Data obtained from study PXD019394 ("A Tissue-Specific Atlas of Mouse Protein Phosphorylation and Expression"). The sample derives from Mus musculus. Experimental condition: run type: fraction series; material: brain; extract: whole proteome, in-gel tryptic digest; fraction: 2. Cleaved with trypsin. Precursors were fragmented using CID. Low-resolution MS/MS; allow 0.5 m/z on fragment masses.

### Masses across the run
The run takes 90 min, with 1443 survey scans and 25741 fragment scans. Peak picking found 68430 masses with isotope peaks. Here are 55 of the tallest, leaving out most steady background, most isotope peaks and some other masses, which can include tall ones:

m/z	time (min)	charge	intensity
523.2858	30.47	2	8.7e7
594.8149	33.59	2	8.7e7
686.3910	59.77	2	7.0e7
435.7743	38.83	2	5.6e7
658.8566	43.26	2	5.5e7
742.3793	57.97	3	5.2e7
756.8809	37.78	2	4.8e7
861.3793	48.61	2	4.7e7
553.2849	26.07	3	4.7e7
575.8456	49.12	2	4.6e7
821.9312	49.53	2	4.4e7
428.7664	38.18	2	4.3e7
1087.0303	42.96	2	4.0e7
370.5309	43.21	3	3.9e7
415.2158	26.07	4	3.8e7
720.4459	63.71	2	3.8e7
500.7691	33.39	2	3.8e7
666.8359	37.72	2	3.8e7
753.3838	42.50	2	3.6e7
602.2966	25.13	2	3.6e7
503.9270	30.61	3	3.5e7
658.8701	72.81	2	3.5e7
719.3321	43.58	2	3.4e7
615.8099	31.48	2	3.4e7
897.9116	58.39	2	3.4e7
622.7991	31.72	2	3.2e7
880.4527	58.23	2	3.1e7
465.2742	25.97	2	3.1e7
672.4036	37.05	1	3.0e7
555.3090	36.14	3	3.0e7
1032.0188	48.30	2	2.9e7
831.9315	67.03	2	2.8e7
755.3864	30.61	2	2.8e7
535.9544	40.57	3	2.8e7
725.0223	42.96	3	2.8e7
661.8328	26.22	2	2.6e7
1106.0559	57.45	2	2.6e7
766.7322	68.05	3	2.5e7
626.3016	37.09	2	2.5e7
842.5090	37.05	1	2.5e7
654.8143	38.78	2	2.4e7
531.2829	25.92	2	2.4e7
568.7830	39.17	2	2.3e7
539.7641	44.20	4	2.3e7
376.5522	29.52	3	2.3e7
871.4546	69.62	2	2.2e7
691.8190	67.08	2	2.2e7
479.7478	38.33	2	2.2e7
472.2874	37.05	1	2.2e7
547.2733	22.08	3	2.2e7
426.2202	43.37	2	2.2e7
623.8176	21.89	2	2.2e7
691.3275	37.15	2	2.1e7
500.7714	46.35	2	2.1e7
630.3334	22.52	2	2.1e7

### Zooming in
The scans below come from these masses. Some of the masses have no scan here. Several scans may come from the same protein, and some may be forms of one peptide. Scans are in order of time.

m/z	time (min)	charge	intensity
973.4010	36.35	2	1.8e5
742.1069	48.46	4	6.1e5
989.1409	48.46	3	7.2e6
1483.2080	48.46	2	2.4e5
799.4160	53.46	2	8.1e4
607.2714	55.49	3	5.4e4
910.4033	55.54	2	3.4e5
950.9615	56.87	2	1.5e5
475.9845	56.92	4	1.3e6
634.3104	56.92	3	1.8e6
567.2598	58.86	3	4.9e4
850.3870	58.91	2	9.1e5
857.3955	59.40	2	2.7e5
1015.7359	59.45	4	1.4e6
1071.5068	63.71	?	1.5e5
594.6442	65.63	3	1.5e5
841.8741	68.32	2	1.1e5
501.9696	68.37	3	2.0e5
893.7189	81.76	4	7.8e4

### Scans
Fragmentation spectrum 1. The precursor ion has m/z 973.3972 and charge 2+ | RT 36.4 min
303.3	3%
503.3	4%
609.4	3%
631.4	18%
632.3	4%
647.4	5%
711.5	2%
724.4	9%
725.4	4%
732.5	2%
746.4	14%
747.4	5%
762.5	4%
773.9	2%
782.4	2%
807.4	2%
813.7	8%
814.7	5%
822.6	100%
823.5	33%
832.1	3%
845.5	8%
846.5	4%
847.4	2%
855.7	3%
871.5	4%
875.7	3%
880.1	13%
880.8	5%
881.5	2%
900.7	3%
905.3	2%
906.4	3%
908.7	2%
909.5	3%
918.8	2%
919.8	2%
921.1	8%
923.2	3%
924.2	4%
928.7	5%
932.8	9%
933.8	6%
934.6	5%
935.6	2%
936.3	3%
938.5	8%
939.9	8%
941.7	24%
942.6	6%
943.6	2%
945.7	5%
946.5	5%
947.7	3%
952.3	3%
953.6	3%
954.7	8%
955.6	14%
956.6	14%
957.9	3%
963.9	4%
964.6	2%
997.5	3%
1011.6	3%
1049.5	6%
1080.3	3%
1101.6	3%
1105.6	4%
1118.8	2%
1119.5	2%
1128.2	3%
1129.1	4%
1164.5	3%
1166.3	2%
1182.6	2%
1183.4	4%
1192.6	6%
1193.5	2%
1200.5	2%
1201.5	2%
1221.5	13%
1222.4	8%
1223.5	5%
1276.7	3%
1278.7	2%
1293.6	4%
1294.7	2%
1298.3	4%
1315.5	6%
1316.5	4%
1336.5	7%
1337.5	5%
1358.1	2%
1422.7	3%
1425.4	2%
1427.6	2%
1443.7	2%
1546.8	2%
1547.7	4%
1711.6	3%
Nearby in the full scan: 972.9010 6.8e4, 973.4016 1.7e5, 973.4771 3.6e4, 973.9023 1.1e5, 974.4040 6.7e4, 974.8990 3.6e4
Fragment annotation: y6 (647.4); y7 (762.5); y10 (1049.5); y11 (1164.5); y12 (1221.5); y13 (1336.5); y15 2+ (773.9); y16 2+ (822.6); y17 2+ (880.1); b6 (609.4); b7 (724.4); b12 (1183.4); b14 (1427.6); b17 (1711.6); y12 isotope (1222.4); y13 isotope (1337.5)
Suggested sequence: ADDPPLDGDDGDDEGNLSK selected as M+1
Assignment confidence: 99%

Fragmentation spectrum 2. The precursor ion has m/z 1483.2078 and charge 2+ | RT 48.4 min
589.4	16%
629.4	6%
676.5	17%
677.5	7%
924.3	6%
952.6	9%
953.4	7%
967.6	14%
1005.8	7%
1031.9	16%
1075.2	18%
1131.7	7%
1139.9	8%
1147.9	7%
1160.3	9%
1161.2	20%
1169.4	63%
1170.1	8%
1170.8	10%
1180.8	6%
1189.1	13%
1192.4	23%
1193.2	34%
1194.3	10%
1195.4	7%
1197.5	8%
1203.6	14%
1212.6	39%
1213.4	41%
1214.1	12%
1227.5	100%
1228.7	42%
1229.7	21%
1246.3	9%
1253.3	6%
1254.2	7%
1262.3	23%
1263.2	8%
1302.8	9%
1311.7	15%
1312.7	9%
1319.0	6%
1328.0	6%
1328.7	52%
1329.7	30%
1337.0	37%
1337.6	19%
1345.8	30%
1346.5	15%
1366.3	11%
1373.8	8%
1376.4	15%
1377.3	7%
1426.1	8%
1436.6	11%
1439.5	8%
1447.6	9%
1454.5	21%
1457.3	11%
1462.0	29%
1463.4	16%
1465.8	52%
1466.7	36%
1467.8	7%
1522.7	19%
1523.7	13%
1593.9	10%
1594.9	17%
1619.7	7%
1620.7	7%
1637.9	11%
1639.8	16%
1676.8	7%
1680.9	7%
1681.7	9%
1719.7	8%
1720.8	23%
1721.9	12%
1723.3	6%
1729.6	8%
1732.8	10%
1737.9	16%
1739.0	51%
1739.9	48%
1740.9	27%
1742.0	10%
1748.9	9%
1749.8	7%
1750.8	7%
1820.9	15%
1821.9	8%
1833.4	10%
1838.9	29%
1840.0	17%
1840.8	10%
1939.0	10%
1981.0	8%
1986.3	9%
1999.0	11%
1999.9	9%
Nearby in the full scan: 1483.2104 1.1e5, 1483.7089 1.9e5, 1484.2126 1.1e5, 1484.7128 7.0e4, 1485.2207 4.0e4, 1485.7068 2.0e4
Fragment annotation: y5 (589.4); y6 (676.5); y8 (967.6); y10 (1227.5); y11 (1328.7); y12 (1465.8); y13 (1522.7); y14 (1593.9); y15 (1680.9); y16 (1737.9); y17 (1838.9); y22 2+ (1169.4); y23 2+ (1212.6); y24 2+ (1262.3); y26 2+ (1376.4); b6 (629.4); b17 (1637.9); b18 (1739.0); b20 (1999.0); b26 2+ (1345.8); y12-H2O (1447.6); y16-H2O (1719.7); y17-H2O (1820.9); y24-H2O 2+ (1253.3); b17-H2O (1619.7); b20-H2O (1981.0); y25 2+ or y11-NH3 (1311.7); b18-H2O or y16-NH3 (1720.8); y6 isotope (677.5); y11 isotope (1329.7); y12 isotope (1466.7); y13 isotope (1523.7); b18 isotope (1739.9); y17-H2O isotope (1821.9); y17 isotope (1840.0); b20 isotope (1999.9)
Suggested sequence: TLEVVSPSQSVTGSAGHTPYYQSPTDEK
Assignment confidence: 99%

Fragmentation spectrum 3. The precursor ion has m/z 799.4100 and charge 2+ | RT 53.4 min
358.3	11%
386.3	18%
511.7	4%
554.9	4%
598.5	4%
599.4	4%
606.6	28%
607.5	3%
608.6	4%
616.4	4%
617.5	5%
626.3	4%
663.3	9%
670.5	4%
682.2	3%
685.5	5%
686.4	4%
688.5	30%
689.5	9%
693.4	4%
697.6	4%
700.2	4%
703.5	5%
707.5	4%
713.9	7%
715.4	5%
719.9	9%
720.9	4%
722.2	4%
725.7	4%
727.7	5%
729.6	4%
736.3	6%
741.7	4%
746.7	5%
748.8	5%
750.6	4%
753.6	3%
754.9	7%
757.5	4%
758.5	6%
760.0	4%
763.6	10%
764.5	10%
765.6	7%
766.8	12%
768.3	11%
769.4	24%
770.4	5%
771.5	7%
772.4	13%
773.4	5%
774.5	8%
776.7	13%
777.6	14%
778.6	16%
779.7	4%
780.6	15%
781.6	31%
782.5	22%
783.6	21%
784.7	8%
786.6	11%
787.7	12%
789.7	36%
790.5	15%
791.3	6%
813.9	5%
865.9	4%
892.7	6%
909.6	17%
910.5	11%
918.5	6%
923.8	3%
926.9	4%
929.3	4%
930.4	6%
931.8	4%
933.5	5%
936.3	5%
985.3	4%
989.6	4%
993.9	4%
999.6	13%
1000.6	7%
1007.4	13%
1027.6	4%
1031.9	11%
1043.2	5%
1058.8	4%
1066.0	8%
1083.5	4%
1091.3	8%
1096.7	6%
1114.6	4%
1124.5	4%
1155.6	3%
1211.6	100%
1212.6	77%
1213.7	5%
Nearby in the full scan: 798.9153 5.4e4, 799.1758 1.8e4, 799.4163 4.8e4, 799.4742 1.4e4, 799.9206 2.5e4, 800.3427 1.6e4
Fragment annotation: y6 (688.5); y9 (999.6); y10 (1114.6); y11 (1211.6); y11 2+ (606.6); y13 2+ (719.9); b4 (386.3); b6 (598.5); b9 (909.6); y6-H2O (670.5); y7-H2O (771.5); y7-NH3 (772.4); y10-H2O (1096.7); b10-NH3 (989.6); a4 or y3-NH3 (358.3); y6 isotope (689.5); y7-NH3 isotope (773.4); b9 isotope (910.5); y9 isotope (1000.6); y11 isotope (1212.6)
Suggested sequence: SANIPDPLTPSESIR selected as M+1
Assignment confidence: 85%

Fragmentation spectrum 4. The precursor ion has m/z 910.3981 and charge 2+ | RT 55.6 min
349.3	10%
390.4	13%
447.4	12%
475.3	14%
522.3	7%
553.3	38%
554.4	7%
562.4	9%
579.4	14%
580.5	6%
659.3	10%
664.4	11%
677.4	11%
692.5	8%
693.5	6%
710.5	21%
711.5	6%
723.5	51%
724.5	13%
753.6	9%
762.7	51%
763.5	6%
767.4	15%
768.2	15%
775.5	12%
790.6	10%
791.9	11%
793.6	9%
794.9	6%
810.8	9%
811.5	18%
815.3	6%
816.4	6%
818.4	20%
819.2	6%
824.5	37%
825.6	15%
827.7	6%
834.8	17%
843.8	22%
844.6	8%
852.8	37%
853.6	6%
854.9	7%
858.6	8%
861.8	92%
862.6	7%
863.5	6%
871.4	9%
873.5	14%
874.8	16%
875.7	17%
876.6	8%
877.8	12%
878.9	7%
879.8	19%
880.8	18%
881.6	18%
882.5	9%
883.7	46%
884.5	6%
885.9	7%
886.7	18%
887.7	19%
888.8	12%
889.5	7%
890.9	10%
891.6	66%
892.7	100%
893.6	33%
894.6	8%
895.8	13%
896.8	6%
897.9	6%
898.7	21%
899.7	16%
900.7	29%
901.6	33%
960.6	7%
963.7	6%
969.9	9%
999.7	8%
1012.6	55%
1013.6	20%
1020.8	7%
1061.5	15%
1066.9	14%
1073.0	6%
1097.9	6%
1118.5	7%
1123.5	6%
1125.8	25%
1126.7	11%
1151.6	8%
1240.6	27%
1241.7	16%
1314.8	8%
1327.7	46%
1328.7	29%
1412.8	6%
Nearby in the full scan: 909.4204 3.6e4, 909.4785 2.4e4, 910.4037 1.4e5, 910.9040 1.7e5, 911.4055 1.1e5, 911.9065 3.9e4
Fragment annotation: y3 (390.4); y4 (553.3); y6 (723.5); y7 (824.5); y9 (1012.6); y10 (1125.8); y11 (1240.6); y12 (1327.7); y12 2+ (664.4); y14 2+ (762.7); b4-H2O (475.3); b6-H2O (677.4); b7-H3PO4 (710.5); b8-H3PO4 (811.5); b10-H3PO4 (999.7); b13-H2O (1412.8); parent-H3PO4 2+ (861.8); parent-H2O 2+ (901.6); y4 isotope (554.4); b7-H3PO4 isotope (711.5); y6 isotope (724.5); y7 isotope (825.6); y9 isotope (1013.6); y10 isotope (1126.7); y11 isotope (1241.7); y12 isotope (1328.7)
Suggested sequence: ES[+79.9663]PVSDLTSTGLYQDK
Assignment confidence: 98%

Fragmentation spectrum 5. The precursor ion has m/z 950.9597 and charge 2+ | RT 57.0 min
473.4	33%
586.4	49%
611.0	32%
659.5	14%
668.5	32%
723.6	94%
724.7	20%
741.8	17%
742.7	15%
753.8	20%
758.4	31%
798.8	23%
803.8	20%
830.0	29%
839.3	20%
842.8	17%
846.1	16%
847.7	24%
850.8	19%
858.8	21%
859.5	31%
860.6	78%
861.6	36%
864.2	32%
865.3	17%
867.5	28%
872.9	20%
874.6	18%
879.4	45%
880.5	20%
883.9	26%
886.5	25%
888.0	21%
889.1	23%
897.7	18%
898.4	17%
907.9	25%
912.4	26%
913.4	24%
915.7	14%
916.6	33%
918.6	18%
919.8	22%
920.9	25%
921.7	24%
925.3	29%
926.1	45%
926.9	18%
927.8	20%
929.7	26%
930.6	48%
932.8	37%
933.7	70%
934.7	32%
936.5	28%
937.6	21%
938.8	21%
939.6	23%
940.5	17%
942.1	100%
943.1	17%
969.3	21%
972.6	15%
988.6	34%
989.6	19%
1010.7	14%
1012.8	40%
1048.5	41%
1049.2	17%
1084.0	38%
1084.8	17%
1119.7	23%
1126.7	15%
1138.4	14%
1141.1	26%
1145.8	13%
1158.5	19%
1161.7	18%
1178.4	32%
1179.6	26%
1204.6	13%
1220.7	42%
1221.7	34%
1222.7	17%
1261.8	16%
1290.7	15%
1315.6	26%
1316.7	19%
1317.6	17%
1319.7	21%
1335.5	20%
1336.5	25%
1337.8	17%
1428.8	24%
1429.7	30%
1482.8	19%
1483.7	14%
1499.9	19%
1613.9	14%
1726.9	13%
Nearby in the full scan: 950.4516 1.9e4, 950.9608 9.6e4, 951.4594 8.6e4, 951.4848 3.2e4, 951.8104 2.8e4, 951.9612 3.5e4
Fragment annotation: y4 (473.4); y5 (586.4); y6 (723.6); y7 (860.6); y8 (988.6); y9 (1119.7); y10 (1220.7); y10 2+ (611.0); y11 2+ (668.5); y12 (1482.8); b10 (1178.4); b11 (1315.6); b12 (1428.8); b13 (1499.9); y14 2+ or b15 2+ (864.2); y14 or b15 (1726.9); parent-H2O 2+ (942.1); y6 isotope (724.7); y7 isotope (861.6); y8 isotope (989.6); b10 isotope (1179.6); y10 isotope (1221.7); b11 isotope (1316.7); y12 isotope (1483.7)
Suggested sequence: SSMLFDTMQHHLALNR
Assignment confidence: 99%

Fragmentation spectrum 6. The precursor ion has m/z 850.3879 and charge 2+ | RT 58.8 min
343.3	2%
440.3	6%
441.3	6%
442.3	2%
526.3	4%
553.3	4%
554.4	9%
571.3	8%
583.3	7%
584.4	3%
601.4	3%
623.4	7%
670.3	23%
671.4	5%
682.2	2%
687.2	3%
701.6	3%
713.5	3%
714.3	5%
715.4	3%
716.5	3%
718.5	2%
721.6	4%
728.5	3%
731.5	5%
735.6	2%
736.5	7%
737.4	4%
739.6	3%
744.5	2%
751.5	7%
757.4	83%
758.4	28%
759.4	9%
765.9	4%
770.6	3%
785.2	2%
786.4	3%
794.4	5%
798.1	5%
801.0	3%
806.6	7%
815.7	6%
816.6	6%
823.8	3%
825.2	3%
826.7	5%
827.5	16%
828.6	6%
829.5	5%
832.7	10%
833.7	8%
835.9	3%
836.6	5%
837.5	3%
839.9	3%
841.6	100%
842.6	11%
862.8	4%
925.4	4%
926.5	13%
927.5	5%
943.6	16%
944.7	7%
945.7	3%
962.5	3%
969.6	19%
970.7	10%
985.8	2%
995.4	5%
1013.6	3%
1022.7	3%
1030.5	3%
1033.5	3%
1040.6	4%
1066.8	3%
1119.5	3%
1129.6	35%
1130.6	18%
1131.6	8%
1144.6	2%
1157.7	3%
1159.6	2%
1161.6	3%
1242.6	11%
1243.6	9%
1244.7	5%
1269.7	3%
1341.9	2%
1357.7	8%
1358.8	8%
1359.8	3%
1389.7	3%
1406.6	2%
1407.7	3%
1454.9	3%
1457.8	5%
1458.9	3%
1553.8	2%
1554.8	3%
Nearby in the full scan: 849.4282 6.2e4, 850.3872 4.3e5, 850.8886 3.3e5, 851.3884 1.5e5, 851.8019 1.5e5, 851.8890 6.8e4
Fragment annotation: y4 (583.3); y5 (670.3); y6 (757.4); y8 (969.6); y9 (1129.6); y10 (1242.6); y11 (1357.7); b3 (343.3); b5 (571.3); b6 (731.5); b8 (943.6); b9 (1030.5); b12 (1406.6); y13-NH3 (1554.8); b4-H2O (440.3); b5-H2O (553.3); b5-NH3 (554.4); b6-NH3 (714.3); b7-NH3 (827.5); b8-H2O (925.4); b8-NH3 (926.5); b9-NH3 (1013.6); b12-NH3 (1389.7); parent-H2O 2+ (841.6); y4 isotope (584.4); y5 isotope (671.4); y6 isotope (758.4); b7-NH3 isotope (828.6); b8-NH3 isotope (927.5); b8 isotope (944.7); y8 isotope (970.7); y9 isotope (1130.6); y10 isotope (1243.6); y11 isotope (1358.8)
Suggested sequence: QDVDLC[+57.0215]LVSSC[+57.0215]EFK
Assignment confidence: 99%

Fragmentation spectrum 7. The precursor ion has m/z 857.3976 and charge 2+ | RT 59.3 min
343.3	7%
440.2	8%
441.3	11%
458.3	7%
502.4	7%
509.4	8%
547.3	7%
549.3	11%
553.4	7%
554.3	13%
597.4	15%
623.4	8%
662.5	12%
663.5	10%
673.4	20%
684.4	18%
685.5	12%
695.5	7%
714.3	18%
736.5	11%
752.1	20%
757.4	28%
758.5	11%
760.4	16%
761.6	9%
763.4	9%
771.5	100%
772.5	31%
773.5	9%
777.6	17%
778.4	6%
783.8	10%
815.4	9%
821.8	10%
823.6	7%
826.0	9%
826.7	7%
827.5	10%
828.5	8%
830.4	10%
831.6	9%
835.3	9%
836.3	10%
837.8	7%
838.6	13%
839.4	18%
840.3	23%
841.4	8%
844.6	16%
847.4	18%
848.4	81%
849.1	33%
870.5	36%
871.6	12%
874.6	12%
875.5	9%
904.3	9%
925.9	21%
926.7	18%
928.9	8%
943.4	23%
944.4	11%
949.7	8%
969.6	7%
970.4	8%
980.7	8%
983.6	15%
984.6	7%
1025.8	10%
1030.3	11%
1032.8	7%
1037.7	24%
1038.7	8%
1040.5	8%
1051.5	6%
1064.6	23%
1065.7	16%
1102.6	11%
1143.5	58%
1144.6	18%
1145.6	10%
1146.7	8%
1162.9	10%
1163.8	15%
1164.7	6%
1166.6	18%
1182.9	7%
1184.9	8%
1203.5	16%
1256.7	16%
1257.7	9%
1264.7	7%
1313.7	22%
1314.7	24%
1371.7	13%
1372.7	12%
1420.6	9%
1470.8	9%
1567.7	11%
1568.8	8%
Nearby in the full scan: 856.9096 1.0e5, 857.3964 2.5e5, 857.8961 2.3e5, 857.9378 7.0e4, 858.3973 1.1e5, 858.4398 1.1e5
Against scan 6, this peptide measures about 14.02 Da heavier. The peaks in common include that scan's b3 and b8. Moved by the same mass: that scan's b12 to 1420.6, y4 to 597.4, y5 to 684.4, y6 to 771.5, y8 to 983.6.
Fragment annotation: y4 (597.4); y5 (684.4); y6 (771.5); y7 (870.5); y8 (983.6); y9 (1143.5); y10 (1256.7); y11 (1371.7); y12 (1470.8); b3 (343.3); b4 (458.3); b7 (844.6); b8 (943.4); b12 (1420.6); b13 (1567.7); b4-H2O (440.2); b4-NH3 (441.3); b5-H2O (553.4); b5-NH3 (554.3); b6-NH3 (714.3); b7-NH3 (827.5); parent-H2O 2+ (848.4); y6 isotope (772.5); y7 isotope (871.6); b8 isotope (944.4); y8 isotope (984.6); y9 isotope (1144.6); y10 isotope (1257.7); y11 isotope (1372.7)
Suggested sequence: QDVDLC[+57.0215]LVSSC[+71.0371]EFK
Assignment confidence: 70%

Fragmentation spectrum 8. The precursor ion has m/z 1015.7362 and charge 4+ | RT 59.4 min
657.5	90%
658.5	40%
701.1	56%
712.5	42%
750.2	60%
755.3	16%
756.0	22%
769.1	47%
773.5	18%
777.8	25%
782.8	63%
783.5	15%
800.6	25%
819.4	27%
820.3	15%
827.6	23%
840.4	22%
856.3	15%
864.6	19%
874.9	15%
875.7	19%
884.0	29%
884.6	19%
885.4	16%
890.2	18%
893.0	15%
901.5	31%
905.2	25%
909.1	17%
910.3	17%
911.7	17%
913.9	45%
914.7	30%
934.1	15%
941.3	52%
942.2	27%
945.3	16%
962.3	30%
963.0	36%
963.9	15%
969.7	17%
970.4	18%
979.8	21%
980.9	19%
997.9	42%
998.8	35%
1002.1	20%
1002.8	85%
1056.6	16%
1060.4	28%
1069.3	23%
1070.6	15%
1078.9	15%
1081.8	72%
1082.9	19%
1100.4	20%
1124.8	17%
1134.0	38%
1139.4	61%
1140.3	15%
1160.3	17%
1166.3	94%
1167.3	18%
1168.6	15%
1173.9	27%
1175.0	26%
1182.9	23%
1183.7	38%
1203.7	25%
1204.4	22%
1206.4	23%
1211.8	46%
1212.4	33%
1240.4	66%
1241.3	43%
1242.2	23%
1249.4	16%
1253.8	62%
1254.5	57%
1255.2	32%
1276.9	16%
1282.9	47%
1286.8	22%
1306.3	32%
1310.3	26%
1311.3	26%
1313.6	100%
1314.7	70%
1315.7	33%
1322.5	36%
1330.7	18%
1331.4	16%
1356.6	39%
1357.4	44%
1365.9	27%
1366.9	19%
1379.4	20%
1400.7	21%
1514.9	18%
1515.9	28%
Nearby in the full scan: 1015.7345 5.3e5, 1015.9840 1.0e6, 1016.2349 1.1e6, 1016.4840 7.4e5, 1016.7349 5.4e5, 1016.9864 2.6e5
Fragment annotation: y8 (901.5); y12 (1313.6); y13 (1400.7); y20 2+ (1081.8); y21 2+ (1139.4); y22 2+ (1203.7); y23 2+ (1254.5); y25 2+ (1379.4); y33 3+ (1166.3); y34 3+ (1211.8); b24 2+ (1249.4); b25 2+ (1330.7); y7-H2O (755.3); y12 isotope (1314.7)
Suggested sequence: QSPDHPTLGASVLHITEN[+0.9840]GPTEVDYSPSDIQDSSLSHK
Assignment confidence: 45%
Next best: QSPDHPTLGASVLHITENGPTEVDYSPSDIQDSSLSHK selected as M+1 - 25%; Q[+0.9840]SPDHPTLGASVLHITENGPTEVDYSPSDIQDSSLSHK - 10%

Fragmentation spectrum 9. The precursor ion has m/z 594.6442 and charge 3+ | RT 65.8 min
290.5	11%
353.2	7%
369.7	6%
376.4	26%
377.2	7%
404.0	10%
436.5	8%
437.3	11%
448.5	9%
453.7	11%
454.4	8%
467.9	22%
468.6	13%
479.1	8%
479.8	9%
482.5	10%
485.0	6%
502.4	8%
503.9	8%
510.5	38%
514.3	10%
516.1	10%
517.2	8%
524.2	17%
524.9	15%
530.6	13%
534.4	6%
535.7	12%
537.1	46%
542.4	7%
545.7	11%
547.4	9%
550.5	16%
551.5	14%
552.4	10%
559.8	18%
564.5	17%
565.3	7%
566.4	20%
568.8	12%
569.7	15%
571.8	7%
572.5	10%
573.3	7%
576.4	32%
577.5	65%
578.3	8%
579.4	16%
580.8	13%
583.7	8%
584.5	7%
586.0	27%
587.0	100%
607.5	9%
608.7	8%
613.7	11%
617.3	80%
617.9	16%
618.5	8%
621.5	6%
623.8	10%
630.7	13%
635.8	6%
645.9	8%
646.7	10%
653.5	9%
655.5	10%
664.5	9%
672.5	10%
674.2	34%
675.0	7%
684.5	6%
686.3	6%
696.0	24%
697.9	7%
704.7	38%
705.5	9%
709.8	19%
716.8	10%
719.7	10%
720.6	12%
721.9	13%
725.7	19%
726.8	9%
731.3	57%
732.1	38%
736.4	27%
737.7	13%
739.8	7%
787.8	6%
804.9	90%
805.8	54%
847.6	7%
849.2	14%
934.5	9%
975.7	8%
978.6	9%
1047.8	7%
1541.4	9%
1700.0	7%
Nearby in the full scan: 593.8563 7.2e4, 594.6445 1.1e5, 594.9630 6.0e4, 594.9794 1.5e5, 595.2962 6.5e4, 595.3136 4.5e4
Fragment annotation: y4 (482.5); y5 (579.4); y9 2+ (510.5); y10 2+ (568.8); y11 2+ (617.3); y13 2+ (731.3); y14 3+ (537.1); b4 (437.3); y12-H2O 2+ (664.5); b9-H2O 2+ (479.8); y14 2+ or b15 2+ (804.9)
Suggested sequence: SSFDLPDTLQVPGLHR
Assignment confidence: 98%

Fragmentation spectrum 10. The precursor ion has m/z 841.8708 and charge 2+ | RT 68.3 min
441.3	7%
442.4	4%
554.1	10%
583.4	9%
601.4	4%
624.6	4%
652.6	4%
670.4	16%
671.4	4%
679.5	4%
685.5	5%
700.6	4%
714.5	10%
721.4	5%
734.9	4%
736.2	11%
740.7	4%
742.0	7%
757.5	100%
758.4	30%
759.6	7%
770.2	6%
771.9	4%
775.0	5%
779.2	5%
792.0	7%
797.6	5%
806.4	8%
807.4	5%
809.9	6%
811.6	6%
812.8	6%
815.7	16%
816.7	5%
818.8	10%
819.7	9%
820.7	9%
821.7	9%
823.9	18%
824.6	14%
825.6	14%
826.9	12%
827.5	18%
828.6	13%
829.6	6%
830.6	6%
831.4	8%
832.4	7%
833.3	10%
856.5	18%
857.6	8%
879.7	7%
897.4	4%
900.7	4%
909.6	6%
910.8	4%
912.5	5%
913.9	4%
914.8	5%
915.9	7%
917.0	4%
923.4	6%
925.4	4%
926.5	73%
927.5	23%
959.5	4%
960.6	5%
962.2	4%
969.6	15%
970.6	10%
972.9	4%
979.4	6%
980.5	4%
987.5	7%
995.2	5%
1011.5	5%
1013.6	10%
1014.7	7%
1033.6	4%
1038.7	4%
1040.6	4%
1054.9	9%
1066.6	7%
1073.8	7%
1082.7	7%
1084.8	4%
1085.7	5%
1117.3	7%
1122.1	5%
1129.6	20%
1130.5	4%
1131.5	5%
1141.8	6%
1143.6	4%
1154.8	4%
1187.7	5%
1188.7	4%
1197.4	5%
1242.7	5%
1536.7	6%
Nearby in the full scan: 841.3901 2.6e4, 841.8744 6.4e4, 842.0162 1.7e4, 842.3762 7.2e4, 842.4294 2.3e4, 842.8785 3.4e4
Relative to scan 6, the neutral mass is about 17.03 Da lighter. The peaks in common include that scan's y4, y5, y6, y8 and y9. Moved by the same mass: scan 6's b6 to 714.5, b8 to 926.5, b9 to 1013.6.
Fragment annotation: y4 (583.4); y5 (670.4); y6 (757.5); y7 (856.5); y8 (969.6); y9 (1129.6); b4 (441.3); b6 (714.5); b7 (827.5); b8 (926.5); b9 (1013.6); b13 (1536.7); b10-H2O (1082.7); parent-H2O 2+ (833.3); y5 isotope (671.4); y6 isotope (758.4); y7 isotope (857.6); b8 isotope (927.5); y8 isotope (970.6); b9 isotope (1014.7); y9 isotope (1130.5)
Suggested sequence: [-17.0265]-QDVDLC[+57.0215]LVSSC[+57.0215]EFK
Assignment confidence: 99%

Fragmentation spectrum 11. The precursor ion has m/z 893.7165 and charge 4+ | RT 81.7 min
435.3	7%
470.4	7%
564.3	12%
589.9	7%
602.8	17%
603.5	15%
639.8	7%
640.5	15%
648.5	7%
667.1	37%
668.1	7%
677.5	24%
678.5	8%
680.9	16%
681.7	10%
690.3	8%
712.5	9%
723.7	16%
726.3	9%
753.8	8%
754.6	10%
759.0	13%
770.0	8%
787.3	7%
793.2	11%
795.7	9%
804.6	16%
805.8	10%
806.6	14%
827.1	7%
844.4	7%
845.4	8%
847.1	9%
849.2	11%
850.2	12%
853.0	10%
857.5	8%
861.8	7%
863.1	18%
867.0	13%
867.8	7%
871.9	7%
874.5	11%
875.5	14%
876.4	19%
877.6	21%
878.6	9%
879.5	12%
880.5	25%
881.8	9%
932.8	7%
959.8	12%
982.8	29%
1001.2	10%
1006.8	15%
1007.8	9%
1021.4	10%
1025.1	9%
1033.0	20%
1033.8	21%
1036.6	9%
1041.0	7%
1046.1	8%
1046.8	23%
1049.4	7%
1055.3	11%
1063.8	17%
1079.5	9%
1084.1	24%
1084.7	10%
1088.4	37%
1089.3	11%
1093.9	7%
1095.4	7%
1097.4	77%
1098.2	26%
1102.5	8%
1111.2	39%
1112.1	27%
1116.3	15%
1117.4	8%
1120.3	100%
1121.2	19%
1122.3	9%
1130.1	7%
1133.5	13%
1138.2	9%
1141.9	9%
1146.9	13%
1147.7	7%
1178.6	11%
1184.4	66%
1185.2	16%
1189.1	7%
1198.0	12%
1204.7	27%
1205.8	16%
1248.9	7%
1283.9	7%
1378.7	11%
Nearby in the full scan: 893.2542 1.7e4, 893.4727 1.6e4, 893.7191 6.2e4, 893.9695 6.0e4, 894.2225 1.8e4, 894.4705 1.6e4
Fragment annotation: y3 (435.3); y4 (564.3); y5 (677.5); y6 (806.6); y8 (1006.8); y10 (1204.7); y11 2+ (667.1); y12 2+ (723.7); y14 2+ (844.4); y16 2+ (982.8); y18 2+ (1097.4); y19 2+ (1146.9); b10 (1178.6); b10 2+ (589.9); b11 2+ (640.5); b12 (1378.7); b14 2+ (804.6); b19 2+ (1120.3); b20 2+ (1184.4); y18-H2O 2+ (1088.4); b19-H2O 2+ (1111.2); y5 isotope (678.5); y8 isotope (1007.8); y10 isotope (1205.8)
Suggested sequence: IASHYYITNDTVQTYNQLLKPTLSEIELFR selected as M+1
Assignment confidence: 40%
Next best: IASHYYITNDTVQTYN[+0.9840]QLLKPTLSEIELFR - 20%; IASHYYITNDTVQTYNQ[+0.9840]LLKPTLSEIELFR - 15%; IASHYYITNDTVQ[+0.9840]TYNQLLKPTLSEIELFR - 5%

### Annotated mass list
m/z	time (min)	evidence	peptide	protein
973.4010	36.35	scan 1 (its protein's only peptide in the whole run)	ADDPPLDGDDGDDEGNLSK selected as M+1	Cacna1g (rests on one peptide)
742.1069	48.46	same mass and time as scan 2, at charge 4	TLEVVSPSQSVTGSAGHTPYYQSPTDEK	Map1b
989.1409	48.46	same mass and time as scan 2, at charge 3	TLEVVSPSQSVTGSAGHTPYYQSPTDEK	Map1b
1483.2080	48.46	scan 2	TLEVVSPSQSVTGSAGHTPYYQSPTDEK	Map1b
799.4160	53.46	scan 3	SANIPDPLTPSESIR selected as M+1	Dock10
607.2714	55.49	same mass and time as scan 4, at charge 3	ES[+79.9663]PVSDLTSTGLYQDK	Map1b
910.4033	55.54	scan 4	ES[+79.9663]PVSDLTSTGLYQDK	Map1b
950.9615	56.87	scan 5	SSMLFDTMQHHLALNR	Map1b
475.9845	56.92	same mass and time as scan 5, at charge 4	SSMLFDTMQHHLALNR	Map1b
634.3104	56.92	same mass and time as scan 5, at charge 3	SSMLFDTMQHHLALNR	Map1b
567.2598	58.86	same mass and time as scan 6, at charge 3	QDVDLC[+57.0215]LVSSC[+57.0215]EFK	Map1b
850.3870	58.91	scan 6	QDVDLC[+57.0215]LVSSC[+57.0215]EFK	Map1b
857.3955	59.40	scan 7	QDVDLC[+57.0215]LVSSC[+71.0371]EFK (uncertain)	Map1b, if the peptide is right
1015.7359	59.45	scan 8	QSPDHPTLGASVLHITEN[+0.9840]GPTEVDYSPSDIQDSSLSHK (only a guess)	Map1b, if the peptide is right
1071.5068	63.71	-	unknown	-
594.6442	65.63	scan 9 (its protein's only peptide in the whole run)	SSFDLPDTLQVPGLHR	Cacna1g (rests on one peptide)
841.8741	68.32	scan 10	[-17.0265]-QDVDLC[+57.0215]LVSSC[+57.0215]EFK	Map1b
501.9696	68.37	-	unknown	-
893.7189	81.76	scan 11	IASHYYITNDTVQTYNQLLKPTLSEIELFR selected as M+1 (modification uncertain)	Snrnp200

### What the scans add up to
- Scans 1 and 9: 2 peptides of Voltage-dependent T-type calcium channel subunit alpha (Cacna1g, Q5SUF7). These scans cover residues 1171-1186 and 1215-1233 of its 2381 residues.
- Scans 2, 4, 5, 6 and 10: 4 peptides of Microtubule-associated protein 1B (Map1b, P14873). These scans cover residues 1312-1339, 1437-1452, 1830-1845 and 2074-2087 of its 2464 residues. Scans 7 and 8 may belong here too.